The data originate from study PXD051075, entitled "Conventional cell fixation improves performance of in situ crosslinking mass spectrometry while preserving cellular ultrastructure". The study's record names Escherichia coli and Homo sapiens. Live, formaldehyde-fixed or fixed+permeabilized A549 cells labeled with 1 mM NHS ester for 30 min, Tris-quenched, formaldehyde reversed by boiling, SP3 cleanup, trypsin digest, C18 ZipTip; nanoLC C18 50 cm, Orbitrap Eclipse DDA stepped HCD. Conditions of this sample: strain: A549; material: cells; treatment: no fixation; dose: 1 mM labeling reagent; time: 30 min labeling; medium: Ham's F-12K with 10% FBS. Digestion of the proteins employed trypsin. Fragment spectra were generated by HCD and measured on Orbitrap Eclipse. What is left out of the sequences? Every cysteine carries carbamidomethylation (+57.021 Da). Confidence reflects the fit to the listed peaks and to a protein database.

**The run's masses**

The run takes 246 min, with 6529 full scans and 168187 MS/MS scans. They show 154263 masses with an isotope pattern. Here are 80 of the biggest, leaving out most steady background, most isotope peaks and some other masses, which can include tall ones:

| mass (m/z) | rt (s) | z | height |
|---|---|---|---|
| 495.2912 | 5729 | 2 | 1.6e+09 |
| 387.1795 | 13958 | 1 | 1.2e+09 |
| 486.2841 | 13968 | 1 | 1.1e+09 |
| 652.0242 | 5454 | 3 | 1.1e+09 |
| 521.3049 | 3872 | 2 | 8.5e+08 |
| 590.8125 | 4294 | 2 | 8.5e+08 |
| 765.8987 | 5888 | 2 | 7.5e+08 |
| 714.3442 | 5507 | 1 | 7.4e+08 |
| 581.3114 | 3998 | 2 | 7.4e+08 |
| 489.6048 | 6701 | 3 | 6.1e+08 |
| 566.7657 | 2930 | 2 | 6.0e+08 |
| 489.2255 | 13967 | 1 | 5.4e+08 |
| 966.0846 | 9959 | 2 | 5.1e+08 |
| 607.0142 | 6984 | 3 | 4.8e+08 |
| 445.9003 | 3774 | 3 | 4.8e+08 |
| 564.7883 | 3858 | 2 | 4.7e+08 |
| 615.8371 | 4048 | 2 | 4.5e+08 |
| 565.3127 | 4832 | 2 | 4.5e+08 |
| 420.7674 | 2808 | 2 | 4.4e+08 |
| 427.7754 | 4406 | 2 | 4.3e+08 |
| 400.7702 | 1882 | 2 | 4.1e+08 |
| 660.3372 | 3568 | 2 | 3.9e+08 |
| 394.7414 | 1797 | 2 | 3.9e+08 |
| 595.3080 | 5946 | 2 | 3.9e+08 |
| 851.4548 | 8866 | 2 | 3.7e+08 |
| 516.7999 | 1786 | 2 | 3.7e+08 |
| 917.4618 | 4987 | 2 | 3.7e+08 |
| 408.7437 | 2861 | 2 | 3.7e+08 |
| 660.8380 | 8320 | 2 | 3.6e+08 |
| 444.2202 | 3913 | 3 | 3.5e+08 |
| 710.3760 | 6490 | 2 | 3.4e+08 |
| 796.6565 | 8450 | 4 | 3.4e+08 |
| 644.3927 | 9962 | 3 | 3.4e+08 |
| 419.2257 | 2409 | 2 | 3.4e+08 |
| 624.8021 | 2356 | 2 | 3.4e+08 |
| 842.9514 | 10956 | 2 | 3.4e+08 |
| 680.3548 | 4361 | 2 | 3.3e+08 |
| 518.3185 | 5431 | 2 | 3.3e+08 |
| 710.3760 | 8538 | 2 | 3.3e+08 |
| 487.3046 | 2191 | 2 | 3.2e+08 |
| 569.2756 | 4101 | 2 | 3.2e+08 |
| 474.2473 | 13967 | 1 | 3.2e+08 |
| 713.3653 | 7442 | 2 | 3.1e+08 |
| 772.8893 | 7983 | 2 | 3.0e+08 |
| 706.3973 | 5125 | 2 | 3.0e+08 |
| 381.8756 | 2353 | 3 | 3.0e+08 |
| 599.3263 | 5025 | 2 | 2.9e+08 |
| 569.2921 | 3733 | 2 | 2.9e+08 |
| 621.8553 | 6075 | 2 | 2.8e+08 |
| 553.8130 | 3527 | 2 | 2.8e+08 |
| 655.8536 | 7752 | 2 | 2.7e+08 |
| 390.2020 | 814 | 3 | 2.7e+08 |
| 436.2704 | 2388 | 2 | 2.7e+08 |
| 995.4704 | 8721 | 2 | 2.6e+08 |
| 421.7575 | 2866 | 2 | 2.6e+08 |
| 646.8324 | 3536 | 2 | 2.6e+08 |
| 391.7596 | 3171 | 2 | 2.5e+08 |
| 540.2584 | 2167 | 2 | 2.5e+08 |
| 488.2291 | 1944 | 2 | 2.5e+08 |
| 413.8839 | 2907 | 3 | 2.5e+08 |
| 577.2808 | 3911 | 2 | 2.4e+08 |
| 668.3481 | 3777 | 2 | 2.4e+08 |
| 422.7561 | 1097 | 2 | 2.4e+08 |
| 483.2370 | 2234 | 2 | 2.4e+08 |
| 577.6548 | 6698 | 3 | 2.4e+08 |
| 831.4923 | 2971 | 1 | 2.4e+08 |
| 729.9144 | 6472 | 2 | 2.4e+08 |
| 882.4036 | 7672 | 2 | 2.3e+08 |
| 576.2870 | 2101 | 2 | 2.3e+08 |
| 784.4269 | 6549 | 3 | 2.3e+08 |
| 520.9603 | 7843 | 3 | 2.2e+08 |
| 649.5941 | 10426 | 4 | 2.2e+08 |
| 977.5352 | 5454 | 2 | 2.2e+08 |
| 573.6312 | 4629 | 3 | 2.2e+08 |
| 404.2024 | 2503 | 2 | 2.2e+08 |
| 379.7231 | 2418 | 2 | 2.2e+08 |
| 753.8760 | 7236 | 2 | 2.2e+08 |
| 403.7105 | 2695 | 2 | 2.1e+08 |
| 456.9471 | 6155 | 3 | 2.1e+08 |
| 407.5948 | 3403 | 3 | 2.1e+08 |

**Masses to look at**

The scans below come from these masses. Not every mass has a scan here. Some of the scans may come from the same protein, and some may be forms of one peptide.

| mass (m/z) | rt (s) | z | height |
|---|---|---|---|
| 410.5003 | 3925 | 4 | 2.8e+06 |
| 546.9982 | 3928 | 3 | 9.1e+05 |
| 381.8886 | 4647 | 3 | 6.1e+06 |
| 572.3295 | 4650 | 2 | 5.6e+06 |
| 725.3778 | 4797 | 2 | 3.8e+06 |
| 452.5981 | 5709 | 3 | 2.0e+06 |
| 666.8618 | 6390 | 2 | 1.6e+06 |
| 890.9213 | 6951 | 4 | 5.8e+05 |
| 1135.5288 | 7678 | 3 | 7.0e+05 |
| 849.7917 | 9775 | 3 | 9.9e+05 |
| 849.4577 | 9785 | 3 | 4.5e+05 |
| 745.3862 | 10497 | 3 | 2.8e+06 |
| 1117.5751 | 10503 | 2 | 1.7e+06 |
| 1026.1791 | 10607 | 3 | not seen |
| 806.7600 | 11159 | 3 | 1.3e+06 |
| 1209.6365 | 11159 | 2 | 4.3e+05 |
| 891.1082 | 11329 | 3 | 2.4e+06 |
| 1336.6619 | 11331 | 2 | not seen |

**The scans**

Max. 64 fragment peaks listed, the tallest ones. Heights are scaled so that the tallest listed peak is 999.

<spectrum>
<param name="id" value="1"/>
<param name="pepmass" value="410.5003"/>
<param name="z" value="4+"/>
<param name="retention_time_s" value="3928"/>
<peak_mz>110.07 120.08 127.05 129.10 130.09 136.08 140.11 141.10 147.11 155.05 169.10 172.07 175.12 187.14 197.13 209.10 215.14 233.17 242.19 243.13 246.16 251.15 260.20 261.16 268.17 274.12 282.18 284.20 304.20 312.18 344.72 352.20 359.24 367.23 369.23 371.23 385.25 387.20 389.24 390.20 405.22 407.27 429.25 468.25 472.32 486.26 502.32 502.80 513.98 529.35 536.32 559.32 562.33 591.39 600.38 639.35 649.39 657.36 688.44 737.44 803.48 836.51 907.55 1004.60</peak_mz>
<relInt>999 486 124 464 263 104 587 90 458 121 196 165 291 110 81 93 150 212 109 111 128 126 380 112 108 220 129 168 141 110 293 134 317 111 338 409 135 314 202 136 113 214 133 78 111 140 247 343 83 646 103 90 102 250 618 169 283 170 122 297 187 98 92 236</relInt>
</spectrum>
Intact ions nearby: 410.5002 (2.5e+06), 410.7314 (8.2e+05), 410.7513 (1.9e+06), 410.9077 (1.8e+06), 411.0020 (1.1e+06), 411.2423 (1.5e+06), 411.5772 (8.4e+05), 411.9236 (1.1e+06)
Assignments: y1 +R at 175.12, y2 +A at 246.16, y3 +L at 359.24, y4 +I at 472.32, y5 +G at 529.35, y6 +A at 600.38, y7 +H at 737.44, y7^2 at 369.23, y8 +V at 836.51, y9 +A at 907.55, y10 +P at 1004.60, y10^2 at 502.80, y14^3 at 513.98, b2 +VK(+56.03) at 284.20, b3 +T at 385.25, b7 at 803.48, b3-H2O at 367.23, PAV internal at 268.17, TLH internal at 352.20, HPAV internal at 405.22, K(+56.03)TLH internal at 536.32, Imm-H at 110.07
Sequence: VK(+56.03)TLHPAVHAGILAR (90%)
From: Bifunctional purine biosynthesis protein ATIC (ATIC, P31939)

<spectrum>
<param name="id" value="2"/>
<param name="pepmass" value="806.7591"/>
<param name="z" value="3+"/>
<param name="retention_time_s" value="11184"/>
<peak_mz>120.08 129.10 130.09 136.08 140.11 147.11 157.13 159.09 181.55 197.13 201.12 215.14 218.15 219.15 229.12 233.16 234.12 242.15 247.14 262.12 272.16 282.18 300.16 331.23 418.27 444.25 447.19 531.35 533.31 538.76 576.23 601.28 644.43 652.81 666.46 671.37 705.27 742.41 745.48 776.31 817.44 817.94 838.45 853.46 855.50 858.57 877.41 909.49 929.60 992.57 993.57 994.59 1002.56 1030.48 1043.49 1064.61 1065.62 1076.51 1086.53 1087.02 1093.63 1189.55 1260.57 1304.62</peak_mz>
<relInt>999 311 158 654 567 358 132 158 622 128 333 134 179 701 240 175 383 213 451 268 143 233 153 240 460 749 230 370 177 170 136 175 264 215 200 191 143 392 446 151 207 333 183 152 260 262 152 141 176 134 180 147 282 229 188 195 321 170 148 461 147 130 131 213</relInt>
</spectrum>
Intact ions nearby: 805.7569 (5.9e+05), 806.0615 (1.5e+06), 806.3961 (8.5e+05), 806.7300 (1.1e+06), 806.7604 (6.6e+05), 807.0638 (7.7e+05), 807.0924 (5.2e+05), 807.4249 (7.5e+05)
Assignments: y1 +K at 147.11, y2 +K(+56.03) at 331.23, y3 +S at 418.27, y4 +L at 531.35, y5 +I at 644.43, y6 +T at 745.48, y7 +L at 858.57, y8 +A at 929.60, y14^2 at 817.44, y16^2 +IA at 909.49, b2 +EV at 229.12, b6 at 601.28, y1-H2O at 129.10, y1-NH3 at 130.09, a2 at 201.12, IAP internal at 282.18, PGYE internal at 447.19, PGYEE internal at 576.23, PGYEEE internal at 705.27, Imm-Y at 136.08, y14^2+i at 817.94
Sequence: EVSDGIIAPGYEEEALTILSK(+56.03)K (90%)
From: Bifunctional purine biosynthesis protein ATIC (ATIC, P31939)

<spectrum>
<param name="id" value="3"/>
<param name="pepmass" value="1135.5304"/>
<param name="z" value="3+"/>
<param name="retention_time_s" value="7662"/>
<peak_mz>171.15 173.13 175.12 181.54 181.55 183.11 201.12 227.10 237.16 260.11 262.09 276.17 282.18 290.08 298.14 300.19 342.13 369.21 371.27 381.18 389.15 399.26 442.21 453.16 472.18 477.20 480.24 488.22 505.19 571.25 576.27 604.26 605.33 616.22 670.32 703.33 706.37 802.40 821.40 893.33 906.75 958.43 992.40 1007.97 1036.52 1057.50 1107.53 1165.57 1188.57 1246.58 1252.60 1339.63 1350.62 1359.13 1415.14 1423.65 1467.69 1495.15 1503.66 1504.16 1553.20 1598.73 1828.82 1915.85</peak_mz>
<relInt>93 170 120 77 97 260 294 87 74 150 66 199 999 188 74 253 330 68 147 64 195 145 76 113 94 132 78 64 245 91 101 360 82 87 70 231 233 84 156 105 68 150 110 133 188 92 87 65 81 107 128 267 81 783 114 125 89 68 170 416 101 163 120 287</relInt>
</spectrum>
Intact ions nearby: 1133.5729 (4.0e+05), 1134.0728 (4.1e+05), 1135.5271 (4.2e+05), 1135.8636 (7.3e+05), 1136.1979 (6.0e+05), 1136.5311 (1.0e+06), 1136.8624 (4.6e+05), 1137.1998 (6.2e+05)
Assignments: y1 +R at 175.12, y2 +T at 276.17, y5 +SLE at 605.33, y6 +T at 706.37, y7 +D at 821.40, y9 +SK at 1036.52, y10 +E at 1165.57, y11 +S at 1252.60, y12 +S at 1339.63, y12^2 at 670.32, y13 +Q at 1467.69, y14 +M at 1598.73, y16 +TE at 1828.82, y17 +S at 1915.85, y17^2 at 958.43, y18^2 +V at 1007.97, y19^2 +V at 1057.50, y21^2 +YV at 1188.57, y24^2 +PED at 1359.13, y25^2 +E at 1423.65, y26^2 +C at 1503.66, y27^2 +V at 1553.20, b2 +VT at 201.12, b3 +V at 300.19, b4 +V at 399.26, y24-NH3^2 at 1350.62, y25-NH3^2 at 1415.14, y26-NH3^2 at 1495.15, b2-H2O at 183.11, b3-H2O at 282.18, a2 at 173.13, a4 at 371.27, EP internal at 227.10, VC internal at 260.11, CE-CO internal at 262.09, CE internal at 290.08, PED internal at 342.13, VCE internal at 389.15, VVCE internal at 488.22, PEDY internal at 505.19, PEDYV internal at 604.26, PEDYVV internal at 703.33, y26^2+i at 1504.16
Sequence: VTVVCEPEDYVVVSTEMQSSESKDTSLETR (99%)
From: Bifunctional purine biosynthesis protein ATIC (ATIC, P31939)

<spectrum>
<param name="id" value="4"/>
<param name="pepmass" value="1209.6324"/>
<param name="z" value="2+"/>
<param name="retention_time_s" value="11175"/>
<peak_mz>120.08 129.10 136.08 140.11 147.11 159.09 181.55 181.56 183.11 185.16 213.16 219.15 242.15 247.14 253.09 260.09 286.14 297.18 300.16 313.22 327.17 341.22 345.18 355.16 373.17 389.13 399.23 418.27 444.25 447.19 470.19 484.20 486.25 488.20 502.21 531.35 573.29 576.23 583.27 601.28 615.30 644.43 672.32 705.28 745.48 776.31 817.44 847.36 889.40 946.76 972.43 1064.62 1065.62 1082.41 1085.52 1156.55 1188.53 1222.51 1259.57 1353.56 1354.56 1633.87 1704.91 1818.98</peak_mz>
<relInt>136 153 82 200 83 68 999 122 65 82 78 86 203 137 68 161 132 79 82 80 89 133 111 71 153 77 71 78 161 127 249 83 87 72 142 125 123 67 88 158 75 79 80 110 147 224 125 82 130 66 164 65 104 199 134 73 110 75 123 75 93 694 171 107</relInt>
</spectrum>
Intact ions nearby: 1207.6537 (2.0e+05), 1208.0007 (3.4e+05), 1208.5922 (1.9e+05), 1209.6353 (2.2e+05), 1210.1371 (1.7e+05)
Assignments: y1 +K at 147.11, y3 +SK(+56.03) at 418.27, y4 +L at 531.35, y5 +I at 644.43, y6 +T at 745.48, y14 at 1633.87, y14^2 at 817.44, y15 +A at 1704.91, b5 at 488.20, b6 +I at 601.28, y1-H2O at 129.10, y2-H2O at 313.22, b5-H2O at 470.19, b6-H2O at 583.27, a6 at 573.29, SDG internal at 260.09, DGI internal at 286.14, SDGI internal at 373.17, DGII internal at 399.23, PGYE internal at 447.19, PGYEE internal at 576.23, PGYEEE internal at 705.28, Imm-Y at 136.08
Sequence: EVSDGIIAPGYEEEALTILSK(+56.03)K (40%); another sequence or form (60%)
From: Bifunctional purine biosynthesis protein ATIC (ATIC, P31939), if the peptide is right

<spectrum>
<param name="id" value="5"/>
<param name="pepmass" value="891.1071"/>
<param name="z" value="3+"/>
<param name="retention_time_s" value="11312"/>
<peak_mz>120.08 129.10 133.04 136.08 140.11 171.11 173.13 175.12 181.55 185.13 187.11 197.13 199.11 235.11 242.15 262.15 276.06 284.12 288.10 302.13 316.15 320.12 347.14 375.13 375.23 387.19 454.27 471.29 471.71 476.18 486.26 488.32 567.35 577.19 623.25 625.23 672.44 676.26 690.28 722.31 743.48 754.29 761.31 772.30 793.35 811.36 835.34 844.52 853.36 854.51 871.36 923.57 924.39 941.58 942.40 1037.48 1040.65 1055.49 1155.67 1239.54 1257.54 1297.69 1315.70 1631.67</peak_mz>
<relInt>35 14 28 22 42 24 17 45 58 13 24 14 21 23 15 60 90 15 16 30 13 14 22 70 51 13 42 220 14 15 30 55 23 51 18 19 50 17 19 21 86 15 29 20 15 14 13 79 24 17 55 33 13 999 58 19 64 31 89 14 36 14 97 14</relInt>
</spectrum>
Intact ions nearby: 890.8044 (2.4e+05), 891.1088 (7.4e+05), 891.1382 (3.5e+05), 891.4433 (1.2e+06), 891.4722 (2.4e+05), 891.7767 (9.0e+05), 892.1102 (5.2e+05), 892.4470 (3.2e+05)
Assignments: y1 +R at 175.12, y2 +S at 262.15, y3 +I at 375.23, y4 +I at 488.32, y5 +K(+56.03) at 672.44, y6 +A at 743.48, y7 +T at 844.52, y8 +P at 941.58, y8^2 at 471.29, y9 +V at 1040.65, y10 +D at 1155.67, y11 +C at 1315.70, b6 at 625.23, b7 +F at 772.30, b8 +V at 871.36, b9 +A at 942.40, b10 +L at 1055.49, b12 +SD at 1257.54, b15 +VCD at 1631.67, y8-H2O at 923.57, y11-H2O at 1297.69, b3-H2O at 288.10, b7-H2O at 754.29, b8-H2O at 853.36, b9-H2O at 924.39, b10-H2O at 1037.48, b12-H2O at 1239.54, VA internal at 171.11, AL internal at 185.13, VP internal at 197.13, PT internal at 199.11, SF internal at 235.11, CD internal at 276.06, SDV-H2O internal at 284.12, SDV internal at 302.13, LSD internal at 316.15, FGD internal at 320.12, DVC internal at 375.13, ALSD internal at 387.19, PTAK(+56.03) internal at 454.27, PTAK(+56.03)I internal at 567.35, Imm-F at 120.08, Imm-C(cam) at 133.04
Sequence: MSSFGDFVALSDVCDVPTAK(+56.03)IISR (90%)
From: Bifunctional purine biosynthesis protein ATIC (ATIC, P31939)

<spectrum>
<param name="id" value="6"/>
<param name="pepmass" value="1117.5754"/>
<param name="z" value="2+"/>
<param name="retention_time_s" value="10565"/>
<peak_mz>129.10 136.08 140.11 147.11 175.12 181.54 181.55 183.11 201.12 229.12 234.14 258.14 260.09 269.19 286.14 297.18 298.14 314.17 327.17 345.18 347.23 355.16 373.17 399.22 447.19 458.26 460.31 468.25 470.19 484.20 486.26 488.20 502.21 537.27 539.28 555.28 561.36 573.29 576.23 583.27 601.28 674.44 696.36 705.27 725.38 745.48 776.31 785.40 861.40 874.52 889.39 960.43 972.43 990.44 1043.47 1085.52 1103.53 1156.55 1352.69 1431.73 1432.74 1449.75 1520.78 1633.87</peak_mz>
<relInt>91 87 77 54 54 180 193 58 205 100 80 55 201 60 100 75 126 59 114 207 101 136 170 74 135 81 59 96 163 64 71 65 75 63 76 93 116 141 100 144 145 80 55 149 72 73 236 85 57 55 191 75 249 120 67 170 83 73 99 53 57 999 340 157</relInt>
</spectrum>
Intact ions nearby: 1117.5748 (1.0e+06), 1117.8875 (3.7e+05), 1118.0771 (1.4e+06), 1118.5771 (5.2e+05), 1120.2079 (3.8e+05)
Compared with scan 2, the neutral mass is about 184.12 Da lighter. The peaks in common include scan 2's b2, b6 and y1. Moved by the same mass: that scan's y3 to 234.14 (y2 here), y4 to 347.23 (y3 here), y5 to 460.31 (y4 here), y6 to 561.36 (y5 here), y7 to 674.44 (y6 here).
Assignments: y1 +K at 147.11, y2 +S at 234.14, y3 +L at 347.23, y4 +I at 460.31, y5 +T at 561.36, y6 +L at 674.44, y7 +A at 745.48, y8 +E at 874.52, y12 at 1352.69, y13 +P at 1449.75, y13^2 at 725.38, y14 +A at 1520.78, y15 +I at 1633.87, b2 +EV at 229.12, b5 +SDG at 488.20, b6 +I at 601.28, b8 +IA at 785.40, y1-H2O at 129.10, y13-H2O at 1431.73, b3-H2O at 298.14, b5-H2O at 470.19, b6-H2O at 583.27, b7-H2O at 696.36, a2 at 201.12, a6 at 573.29, SDG internal at 260.09, DGI internal at 286.14, EAL internal at 314.17, SDGI internal at 373.17, DGII internal at 399.22, PGYE internal at 447.19, PGYEE internal at 576.23, PGYEEE internal at 705.27, Imm-Y at 136.08, y13-H2O+i at 1432.74
Sequence: EVSDGIIAPGYEEEALTILSK (98%)
From: Bifunctional purine biosynthesis protein ATIC (ATIC, P31939)

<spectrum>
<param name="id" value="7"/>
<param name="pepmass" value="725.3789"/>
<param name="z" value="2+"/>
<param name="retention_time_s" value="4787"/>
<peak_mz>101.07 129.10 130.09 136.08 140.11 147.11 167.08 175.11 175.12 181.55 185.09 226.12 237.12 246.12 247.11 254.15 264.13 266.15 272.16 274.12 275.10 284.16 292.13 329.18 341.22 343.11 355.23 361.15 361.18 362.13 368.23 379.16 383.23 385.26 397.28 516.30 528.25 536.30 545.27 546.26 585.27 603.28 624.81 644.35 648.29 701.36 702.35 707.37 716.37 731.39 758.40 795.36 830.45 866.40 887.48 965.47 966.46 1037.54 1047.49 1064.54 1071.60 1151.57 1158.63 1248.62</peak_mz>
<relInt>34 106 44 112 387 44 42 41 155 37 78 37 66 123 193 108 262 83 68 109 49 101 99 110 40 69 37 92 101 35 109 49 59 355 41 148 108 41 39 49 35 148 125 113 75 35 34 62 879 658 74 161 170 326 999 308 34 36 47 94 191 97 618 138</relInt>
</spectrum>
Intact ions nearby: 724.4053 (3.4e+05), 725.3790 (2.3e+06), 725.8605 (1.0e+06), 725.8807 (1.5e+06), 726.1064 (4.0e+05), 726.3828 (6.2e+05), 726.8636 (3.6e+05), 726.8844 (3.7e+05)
Assignments: y1 +R at 175.12, y3 +PL at 385.26, y4 +M at 516.30, y5 +Q at 644.35, y6 +S at 731.39, y7 +V at 830.45, y8 +G at 887.48, y9 +K(+56.03) at 1071.60, y9^2 at 536.30, y10 +S at 1158.63, b2 +QY at 292.13, b3 +S at 379.16, y3-NH3 at 368.23, b2-H2O at 274.12, b2-NH3 at 275.10, b3-H2O at 361.15, b3-NH3 at 362.13, b4-H2O at 545.27, b4-NH3 at 546.26, b5-NH3 at 603.28, b6-H2O at 701.36, b6-NH3 at 702.35, b9-H2O at 1047.49, a1 at 101.07, a2 at 264.13, parent-H2O^2 at 716.37, SK(+56.03)-H2O internal at 254.15, SK(+56.03) internal at 272.16, SK(+56.03)G internal at 329.18, K(+56.03)GV internal at 341.22, Imm-Y at 136.08
Sequence: QYSK(+56.03)GVSQMPLR (90%)
From: Bifunctional purine biosynthesis protein ATIC (ATIC, P31939)

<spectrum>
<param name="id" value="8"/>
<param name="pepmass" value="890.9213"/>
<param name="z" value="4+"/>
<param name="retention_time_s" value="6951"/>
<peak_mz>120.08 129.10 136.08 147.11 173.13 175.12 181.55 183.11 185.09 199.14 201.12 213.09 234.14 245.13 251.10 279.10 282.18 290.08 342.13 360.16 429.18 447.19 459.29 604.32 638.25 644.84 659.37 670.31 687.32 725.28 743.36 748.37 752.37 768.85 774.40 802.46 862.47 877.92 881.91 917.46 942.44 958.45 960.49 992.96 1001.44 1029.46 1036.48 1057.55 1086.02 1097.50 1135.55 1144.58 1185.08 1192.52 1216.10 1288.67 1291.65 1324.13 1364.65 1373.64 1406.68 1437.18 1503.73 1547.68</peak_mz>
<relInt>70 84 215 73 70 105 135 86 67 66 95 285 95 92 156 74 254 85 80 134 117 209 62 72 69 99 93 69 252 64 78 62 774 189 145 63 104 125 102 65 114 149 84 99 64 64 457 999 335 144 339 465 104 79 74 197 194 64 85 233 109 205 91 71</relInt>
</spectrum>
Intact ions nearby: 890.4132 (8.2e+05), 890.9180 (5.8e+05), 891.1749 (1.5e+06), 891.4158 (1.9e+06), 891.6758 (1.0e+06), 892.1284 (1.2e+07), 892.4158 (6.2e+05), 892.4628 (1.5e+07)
Compared with scan 3, this peptide measures about 156.09 Da heavier. Recurring here: scan 3's b2 and y1. Shifted by that mass, divided by the ion's charge: that scan's y6 to 862.47 (y7 here), y12^2 to 748.37 (y13^2 here), y17^2 to 1036.48 (y18^2 here), y18^2 to 1086.02 (y19^2 here), y19^2 to 1135.55 (y20^2 here).
Assignments: y1 +R at 175.12, y7 at 862.47, y13^2 at 748.37, y15^2 +MQ at 877.92, y16^2 +E at 942.44, y17^2 +T at 992.96, y18^2 +S at 1036.48, y19^2 +V at 1086.02, y20^2 +V at 1135.55, y21^2 +V at 1185.08, y23^2 +DY at 1324.13, y25^2 +PE at 1437.18, y25^3 at 958.45, b2 +VT at 201.12, b9 at 1029.46, b10 +Y at 1192.52, b2-H2O at 183.11, b3-H2O at 282.18, a2 at 173.13, PED internal at 342.13, Imm-Y at 136.08
Sequence: VTVVCEPEDYVVVSTEMQSSESKDTSLETRR (90%)
From: Bifunctional purine biosynthesis protein ATIC (ATIC, P31939)

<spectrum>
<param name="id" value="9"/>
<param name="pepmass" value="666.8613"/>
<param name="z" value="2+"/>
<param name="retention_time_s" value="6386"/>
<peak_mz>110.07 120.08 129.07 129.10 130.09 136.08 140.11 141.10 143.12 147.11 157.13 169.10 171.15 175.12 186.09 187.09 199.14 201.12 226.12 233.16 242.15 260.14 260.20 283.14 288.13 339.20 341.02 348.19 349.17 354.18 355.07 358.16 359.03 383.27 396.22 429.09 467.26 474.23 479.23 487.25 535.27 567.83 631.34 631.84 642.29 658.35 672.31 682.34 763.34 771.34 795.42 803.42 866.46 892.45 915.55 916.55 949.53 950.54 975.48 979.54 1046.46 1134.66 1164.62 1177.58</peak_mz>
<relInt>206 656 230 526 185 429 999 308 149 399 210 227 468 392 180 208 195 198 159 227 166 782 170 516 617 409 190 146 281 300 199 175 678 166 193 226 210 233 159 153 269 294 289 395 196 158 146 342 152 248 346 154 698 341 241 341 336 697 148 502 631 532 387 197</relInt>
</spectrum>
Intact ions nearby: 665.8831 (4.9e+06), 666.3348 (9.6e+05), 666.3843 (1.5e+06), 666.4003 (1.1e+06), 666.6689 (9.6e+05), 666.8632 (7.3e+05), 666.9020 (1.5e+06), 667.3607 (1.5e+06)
Assignments: y1 +K at 147.11, y3 +SD at 349.17, y5 +SV at 535.27, y6 +F at 682.34, y7 +L at 795.42, y8 +A at 866.46, y9 +L at 979.54, y11 +GQ at 1164.62, y12^2 +P at 631.34, b2 +AP at 169.10, b3 +G at 226.12, b4 +Q at 354.18, b5 +L at 467.26, y1-H2O at 129.10, y1-NH3 at 130.09, a2 at 141.10, parent-NH3^2 at 658.35, PGQ internal at 283.14, LFS internal at 348.19, PGQL internal at 396.22, Imm-F at 120.08, y12^2+i at 631.84
Sequence: APGQLALFSVSDK (99%)
From: Bifunctional purine biosynthesis protein ATIC (ATIC, P31939)

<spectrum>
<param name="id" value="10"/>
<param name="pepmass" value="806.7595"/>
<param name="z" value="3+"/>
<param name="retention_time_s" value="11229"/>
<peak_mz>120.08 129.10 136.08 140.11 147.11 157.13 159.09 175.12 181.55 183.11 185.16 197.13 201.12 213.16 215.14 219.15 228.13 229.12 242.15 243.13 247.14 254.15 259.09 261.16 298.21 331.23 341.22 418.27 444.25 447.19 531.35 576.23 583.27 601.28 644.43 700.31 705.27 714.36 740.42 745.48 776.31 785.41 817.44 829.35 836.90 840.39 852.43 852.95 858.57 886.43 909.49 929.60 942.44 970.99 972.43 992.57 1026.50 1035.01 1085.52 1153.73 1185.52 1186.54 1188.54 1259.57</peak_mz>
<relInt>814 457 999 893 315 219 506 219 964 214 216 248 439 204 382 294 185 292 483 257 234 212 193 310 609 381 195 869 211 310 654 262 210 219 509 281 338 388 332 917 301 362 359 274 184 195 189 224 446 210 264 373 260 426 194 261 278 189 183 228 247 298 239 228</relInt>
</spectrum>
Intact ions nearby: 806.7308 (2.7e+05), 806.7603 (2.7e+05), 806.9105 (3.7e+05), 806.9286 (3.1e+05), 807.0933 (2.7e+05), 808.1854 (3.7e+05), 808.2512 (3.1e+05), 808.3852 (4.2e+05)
The same precursor as scan 2. Recurring here: scan 2's y3, y4, y5, y6, y7, y8, y14^2 and y16^2.
Assignments: y1 +K at 147.11, y2 +K(+56.03) at 331.23, y3 +S at 418.27, y4 +L at 531.35, y5 +I at 644.43, y6 +T at 745.48, y7 +L at 858.57, y8 +A at 929.60, y14^2 at 817.44, y16^2 +IA at 909.49, b2 +EV at 229.12, b6 at 601.28, b7 +I at 714.36, b8 +A at 785.41, y1-H2O at 129.10, b6-H2O at 583.27, a2 at 201.12, IIA internal at 298.21, PGYE internal at 447.19, PGYEE internal at 576.23, PGYEEE internal at 705.27, Imm-Y at 136.08
Sequence: EVSDGIIAPGYEEEALTILSK(+56.03)K (90%)
From: Bifunctional purine biosynthesis protein ATIC (ATIC, P31939)

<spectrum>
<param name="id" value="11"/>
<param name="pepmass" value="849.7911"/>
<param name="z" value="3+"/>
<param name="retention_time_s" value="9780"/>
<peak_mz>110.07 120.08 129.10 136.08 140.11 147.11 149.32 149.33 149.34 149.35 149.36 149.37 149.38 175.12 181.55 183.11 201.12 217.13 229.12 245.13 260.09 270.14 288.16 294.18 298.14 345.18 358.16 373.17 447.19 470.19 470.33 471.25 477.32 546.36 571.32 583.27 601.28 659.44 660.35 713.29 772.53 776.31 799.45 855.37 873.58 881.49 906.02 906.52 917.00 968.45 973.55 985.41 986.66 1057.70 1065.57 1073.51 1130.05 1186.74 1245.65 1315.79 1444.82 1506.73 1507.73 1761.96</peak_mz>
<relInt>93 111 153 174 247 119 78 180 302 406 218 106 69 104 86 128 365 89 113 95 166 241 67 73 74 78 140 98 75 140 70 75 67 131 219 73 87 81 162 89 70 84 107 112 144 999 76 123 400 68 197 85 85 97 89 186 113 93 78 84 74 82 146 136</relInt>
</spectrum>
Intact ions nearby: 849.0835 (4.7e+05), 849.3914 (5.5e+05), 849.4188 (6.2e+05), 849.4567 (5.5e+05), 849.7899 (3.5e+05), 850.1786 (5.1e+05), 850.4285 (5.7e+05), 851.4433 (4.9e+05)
Assignments: y1 +K at 147.11, y4 +SK(+56.03)K at 546.36, y5 +L at 659.44, y6 +I at 772.53, y7 +T at 873.58, y8 +L at 986.66, y9 +A at 1057.70, y10 +E at 1186.74, y11 +E at 1315.79, y12 +E at 1444.82, y15 +PGY at 1761.96, y15^2 at 881.49, y16^2 +A at 917.00, y17^2 +I at 973.55, b2 +EV at 229.12, b6 at 601.28, y1-H2O at 129.10, b3-H2O at 298.14, b5-H2O at 470.19, b6-H2O at 583.27, a2 at 201.12, a3 at 288.16, SDG internal at 260.09, SDGI internal at 373.17, PGYE internal at 447.19, Imm-Y at 136.08
Sequence: EVSDGIIAPGYEEEALTILSK(+56.03)KK at M+1 (50%); EVSDGIIAPGYEEEALTILSKK(+56.03)K at M+1 (20%); another sequence or form (30%)
From: Bifunctional purine biosynthesis protein ATIC (ATIC, P31939), if the peptide is right

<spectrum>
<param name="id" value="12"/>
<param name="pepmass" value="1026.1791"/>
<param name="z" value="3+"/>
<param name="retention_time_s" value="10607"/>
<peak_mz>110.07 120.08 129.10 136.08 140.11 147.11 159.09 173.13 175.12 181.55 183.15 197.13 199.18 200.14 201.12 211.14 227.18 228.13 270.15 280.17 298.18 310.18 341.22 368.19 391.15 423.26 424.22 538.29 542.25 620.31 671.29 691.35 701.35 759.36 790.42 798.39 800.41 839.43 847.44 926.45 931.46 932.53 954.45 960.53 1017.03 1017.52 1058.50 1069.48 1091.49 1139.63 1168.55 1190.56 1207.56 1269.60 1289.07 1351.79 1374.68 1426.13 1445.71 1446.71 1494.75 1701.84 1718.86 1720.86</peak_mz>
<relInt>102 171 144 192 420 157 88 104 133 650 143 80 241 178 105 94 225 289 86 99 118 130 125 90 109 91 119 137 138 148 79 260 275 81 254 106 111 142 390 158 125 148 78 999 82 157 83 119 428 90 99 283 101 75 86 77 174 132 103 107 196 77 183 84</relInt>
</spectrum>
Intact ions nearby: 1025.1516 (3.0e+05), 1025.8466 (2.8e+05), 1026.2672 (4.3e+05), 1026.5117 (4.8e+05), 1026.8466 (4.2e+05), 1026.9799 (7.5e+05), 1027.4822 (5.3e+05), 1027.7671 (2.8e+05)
Assignments: y1 +K at 147.11, y2 +Y at 310.18, y3 +L at 423.26, y4 +D at 538.29, y5 +Y at 701.35, y6 +V at 800.41, y7 +M at 931.46, y8 +C at 1091.49, y9 +V at 1190.56, y10 +K(+56.03) at 1374.68, y11 +A at 1445.71, y17^2 at 1058.50, b7 at 620.31, b8 +A at 691.35, b9 +V at 790.42, b10 +G at 847.44, b10^2 at 424.22, b11 +I at 960.53, b18 at 1701.84, y1-H2O at 129.10, a11 at 932.53, LS-CO internal at 173.13, IP-CO internal at 183.15, LS internal at 201.12, IP internal at 211.14, AVG internal at 228.13, PLS-H2O internal at 280.17, PLS internal at 298.18, AVGI internal at 341.22, PAGAA internal at 368.19, VCM internal at 391.15, PLSED internal at 542.25, PLSEDE internal at 671.29, Imm-H at 110.07, Imm-Y at 136.08, y11+i at 1446.71
Sequence: HVSPAGAAVGIPLSEDEAK(+56.03)VCMVYDLYK at M+1 (90%)
From: Bifunctional purine biosynthesis protein ATIC (ATIC, P31939)

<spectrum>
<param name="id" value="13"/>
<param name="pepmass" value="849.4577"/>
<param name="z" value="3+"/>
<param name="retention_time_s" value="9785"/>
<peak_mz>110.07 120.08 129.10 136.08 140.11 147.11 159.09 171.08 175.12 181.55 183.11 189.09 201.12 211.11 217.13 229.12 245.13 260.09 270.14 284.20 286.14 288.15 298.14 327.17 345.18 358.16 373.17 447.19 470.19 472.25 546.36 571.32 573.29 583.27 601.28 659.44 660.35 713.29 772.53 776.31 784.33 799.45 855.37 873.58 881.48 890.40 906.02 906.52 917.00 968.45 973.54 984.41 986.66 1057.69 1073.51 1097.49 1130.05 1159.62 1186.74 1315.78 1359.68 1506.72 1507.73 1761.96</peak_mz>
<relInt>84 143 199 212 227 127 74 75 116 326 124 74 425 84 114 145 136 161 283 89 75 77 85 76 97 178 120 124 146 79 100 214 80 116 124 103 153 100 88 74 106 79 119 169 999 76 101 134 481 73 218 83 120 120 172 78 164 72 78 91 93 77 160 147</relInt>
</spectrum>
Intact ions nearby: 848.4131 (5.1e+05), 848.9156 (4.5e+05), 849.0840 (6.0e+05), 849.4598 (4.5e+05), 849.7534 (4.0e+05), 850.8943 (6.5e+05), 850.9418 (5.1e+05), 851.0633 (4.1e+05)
Against scan 10, the neutral mass is about 128.09 Da heavier. The peaks in common include scan 10's b2, b6 and y1. Shifted by that mass: that scan's y3 to 546.36 (y4 here), y4 to 659.44 (y5 here), y5 to 772.53 (y6 here), y6 to 873.58 (y7 here), y7 to 986.66 (y8 here).
Assignments: y1 +K at 147.11, y4 +SK(+56.03)K at 546.36, y5 +L at 659.44, y6 +I at 772.53, y7 +T at 873.58, y8 +L at 986.66, y9 +A at 1057.69, y10 +E at 1186.74, y11 +E at 1315.78, y15 at 1761.96, y15^2 at 881.48, y16^2 +A at 917.00, y17^2 +I at 973.54, y21^2 at 1159.62, b2 +EV at 229.12, b6 at 601.28, y1-H2O at 129.10, b2-H2O at 211.11, b3-H2O at 298.14, b5-H2O at 470.19, b6-H2O at 583.27, a2 at 201.12, a3 at 288.15, a6 at 573.29, SDG internal at 260.09, GII internal at 284.20, DGI internal at 286.14, SDGI internal at 373.17, PGYE internal at 447.19, Imm-Y at 136.08
Sequence: EVSDGIIAPGYEEEALTILSK(+56.03)KK (65%); EVSDGIIAPGYEEEALTILSKK(+56.03)K (25%)
From: Bifunctional purine biosynthesis protein ATIC (ATIC, P31939)

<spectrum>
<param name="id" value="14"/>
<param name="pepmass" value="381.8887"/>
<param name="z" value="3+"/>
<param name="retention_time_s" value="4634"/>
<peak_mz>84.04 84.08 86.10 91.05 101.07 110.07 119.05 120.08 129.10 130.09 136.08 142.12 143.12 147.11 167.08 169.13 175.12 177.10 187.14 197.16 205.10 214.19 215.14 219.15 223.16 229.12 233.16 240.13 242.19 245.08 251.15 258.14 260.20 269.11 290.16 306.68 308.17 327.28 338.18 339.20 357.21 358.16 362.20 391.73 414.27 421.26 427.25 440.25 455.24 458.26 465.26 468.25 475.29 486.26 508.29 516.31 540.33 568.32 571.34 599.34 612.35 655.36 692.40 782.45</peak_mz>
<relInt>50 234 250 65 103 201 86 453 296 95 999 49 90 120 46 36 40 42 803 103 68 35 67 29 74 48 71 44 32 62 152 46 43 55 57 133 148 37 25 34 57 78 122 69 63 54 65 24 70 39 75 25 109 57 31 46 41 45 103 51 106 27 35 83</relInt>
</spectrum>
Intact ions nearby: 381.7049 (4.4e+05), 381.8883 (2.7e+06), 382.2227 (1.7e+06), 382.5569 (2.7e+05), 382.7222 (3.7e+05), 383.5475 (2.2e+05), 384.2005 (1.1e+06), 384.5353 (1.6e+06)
Assignments: y1 +K at 147.11, y4 +LSQ at 475.29, y5 +H at 612.35, y5^2 at 306.68, y8^2 +FGL at 465.26, b2 +TL at 215.14, b3 +F at 362.20, b7 at 782.45, b7^2 at 391.73, y1-H2O at 129.10, y1-NH3 at 130.09, y2-NH3 at 258.14, y4-NH3 at 458.26, a2 at 187.14, FG-CO internal at 177.10, FG internal at 205.10, LH-CO internal at 223.16, LH internal at 251.15, GLH internal at 308.17, HLS internal at 338.18, GLHL internal at 421.26, FGLH internal at 455.24, Imm-Q-NH3 at 84.04, Imm-K-NH3 at 84.08, Imm-L/I at 86.10, Imm-Q at 101.07, Imm-H at 110.07, Imm-F at 120.08
Sequence: TLFGLHLSQK (99%)
From: Bifunctional purine biosynthesis protein ATIC (ATIC, P31939)

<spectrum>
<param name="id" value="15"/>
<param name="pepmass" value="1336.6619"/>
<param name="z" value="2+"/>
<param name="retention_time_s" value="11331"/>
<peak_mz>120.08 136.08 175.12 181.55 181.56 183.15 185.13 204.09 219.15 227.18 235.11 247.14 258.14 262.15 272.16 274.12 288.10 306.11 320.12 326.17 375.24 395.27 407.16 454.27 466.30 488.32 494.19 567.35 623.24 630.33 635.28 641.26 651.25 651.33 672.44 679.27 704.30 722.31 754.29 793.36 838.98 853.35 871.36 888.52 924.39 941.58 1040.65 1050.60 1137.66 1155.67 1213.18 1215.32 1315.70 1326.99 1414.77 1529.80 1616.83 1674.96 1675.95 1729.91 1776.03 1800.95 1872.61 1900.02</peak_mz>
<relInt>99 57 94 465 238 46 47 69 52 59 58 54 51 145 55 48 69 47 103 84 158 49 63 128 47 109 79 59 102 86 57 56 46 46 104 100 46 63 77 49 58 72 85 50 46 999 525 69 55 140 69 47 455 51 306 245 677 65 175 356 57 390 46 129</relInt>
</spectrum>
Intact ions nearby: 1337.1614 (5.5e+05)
Assignments: y1 +R at 175.12, y2 +S at 262.15, y3 +I at 375.24, y4 +I at 488.32, y5 +K(+56.03) at 672.44, y8 +PTA at 941.58, y9 +V at 1040.65, y10 +D at 1155.67, y11 +C at 1315.70, y12 +V at 1414.77, y13 +D at 1529.80, y14 +S at 1616.83, y15 +L at 1729.91, y16 +A at 1800.95, y17 +V at 1900.02, b3 +MSS at 306.11, b8 at 871.36, y10-H2O at 1137.66, b3-H2O at 288.10, b7-H2O at 754.29, b8-H2O at 853.35, b9-H2O at 924.39, AL internal at 185.13, FV-CO internal at 219.15, II internal at 227.18, SF internal at 235.11, FV internal at 247.14, ALS internal at 272.16, FGD internal at 320.12, SFGD internal at 407.16, PTAK(+56.03) internal at 454.27, PTAK(+56.03)I internal at 567.35, Imm-F at 120.08
Sequence: MSSFGDFVALSDVCDVPTAK(+56.03)IISR at M+1 (90%)
From: Bifunctional purine biosynthesis protein ATIC (ATIC, P31939)

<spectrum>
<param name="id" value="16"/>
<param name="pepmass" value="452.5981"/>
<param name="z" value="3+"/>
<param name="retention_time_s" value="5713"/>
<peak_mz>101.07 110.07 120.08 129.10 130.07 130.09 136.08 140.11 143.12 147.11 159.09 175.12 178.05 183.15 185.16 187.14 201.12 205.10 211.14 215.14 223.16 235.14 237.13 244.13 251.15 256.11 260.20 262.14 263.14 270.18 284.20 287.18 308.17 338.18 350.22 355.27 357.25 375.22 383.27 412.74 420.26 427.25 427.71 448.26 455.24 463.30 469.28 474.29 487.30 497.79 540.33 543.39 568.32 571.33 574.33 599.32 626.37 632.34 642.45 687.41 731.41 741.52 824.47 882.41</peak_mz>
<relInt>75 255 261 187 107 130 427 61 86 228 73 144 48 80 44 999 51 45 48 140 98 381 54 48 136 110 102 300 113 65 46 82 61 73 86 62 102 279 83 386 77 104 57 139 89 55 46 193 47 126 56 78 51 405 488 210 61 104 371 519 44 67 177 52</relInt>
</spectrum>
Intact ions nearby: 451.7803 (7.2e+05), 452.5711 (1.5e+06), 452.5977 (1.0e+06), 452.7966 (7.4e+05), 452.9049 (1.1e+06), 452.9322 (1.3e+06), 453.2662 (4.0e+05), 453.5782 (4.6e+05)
Compared with scan 14, the neutral mass is about 212.13 Da heavier. The peaks in common include that scan's b2. Shifted by that mass, divided by the ion's charge: that scan's y4 to 687.41 (y5 here), y5 to 824.47 (y6 here), y5^2 to 412.74 (y6^2 here), y8^2 to 571.33 (y9^2 here).
Assignments: y1 +R at 175.12, y3 +QK(+56.03) at 487.30, y4 +S at 574.33, y5 +L at 687.41, y6 +H at 824.47, y6^2 at 412.74, y7^2 +L at 469.28, y8^2 +G at 497.79, y9^2 +F at 571.33, b2 +TL at 215.14, a2 at 187.14, LS internal at 201.12, FG internal at 205.10, LH-CO internal at 223.16, LH internal at 251.15, GLH internal at 308.17, HLS internal at 338.18, FGLH internal at 455.24, Imm-Q at 101.07, Imm-H at 110.07, Imm-F at 120.08
Sequence: TLFGLHLSQK(+56.03)R (85%); another sequence or form (15%)
From: Bifunctional purine biosynthesis protein ATIC (ATIC, P31939)

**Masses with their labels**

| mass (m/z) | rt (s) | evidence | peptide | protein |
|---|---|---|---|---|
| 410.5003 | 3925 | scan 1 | VK(+56.03)TLHPAVHAGILAR | ATIC |
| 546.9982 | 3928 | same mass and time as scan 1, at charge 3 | VK(+56.03)TLHPAVHAGILAR | ATIC |
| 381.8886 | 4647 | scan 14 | TLFGLHLSQK | ATIC |
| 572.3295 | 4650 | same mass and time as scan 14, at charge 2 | TLFGLHLSQK | ATIC |
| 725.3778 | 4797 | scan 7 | QYSK(+56.03)GVSQMPLR | ATIC |
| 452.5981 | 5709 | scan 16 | TLFGLHLSQK(+56.03)R | ATIC |
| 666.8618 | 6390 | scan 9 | APGQLALFSVSDK | ATIC |
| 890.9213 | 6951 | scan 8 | VTVVCEPEDYVVVSTEMQSSESKDTSLETRR | ATIC |
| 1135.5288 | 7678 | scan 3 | VTVVCEPEDYVVVSTEMQSSESKDTSLETR | ATIC |
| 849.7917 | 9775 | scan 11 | EVSDGIIAPGYEEEALTILSK(+56.03)KK at M+1 (uncertain) | ATIC, if the peptide is right |
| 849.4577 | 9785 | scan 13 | EVSDGIIAPGYEEEALTILSK(+56.03)KK (site uncertain) | ATIC |
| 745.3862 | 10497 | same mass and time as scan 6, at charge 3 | EVSDGIIAPGYEEEALTILSK | ATIC |
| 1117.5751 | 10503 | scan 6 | EVSDGIIAPGYEEEALTILSK | ATIC |
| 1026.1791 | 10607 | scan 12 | HVSPAGAAVGIPLSEDEAK(+56.03)VCMVYDLYK at M+1 | ATIC |
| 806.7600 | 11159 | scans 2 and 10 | EVSDGIIAPGYEEEALTILSK(+56.03)K | ATIC |
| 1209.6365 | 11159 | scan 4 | EVSDGIIAPGYEEEALTILSK(+56.03)K (only a guess) | ATIC, if the peptide is right |
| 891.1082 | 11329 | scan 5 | MSSFGDFVALSDVCDVPTAK(+56.03)IISR | ATIC |
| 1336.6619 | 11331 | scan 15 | MSSFGDFVALSDVCDVPTAK(+56.03)IISR at M+1 | ATIC |

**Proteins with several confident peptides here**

- Scans 1, 2, 3, 5, 6, 7, 8, 9, 10, 12, 13, 14, 15 and 16: 12 peptides of Bifunctional purine biosynthesis protein ATIC (ATIC, P31939). These scans cover residues 2-14, 65-79, 142-172, 196-207, 267-294, 312-358 and 380-390 of its 592 residues. Scans 4 and 11 may belong here too.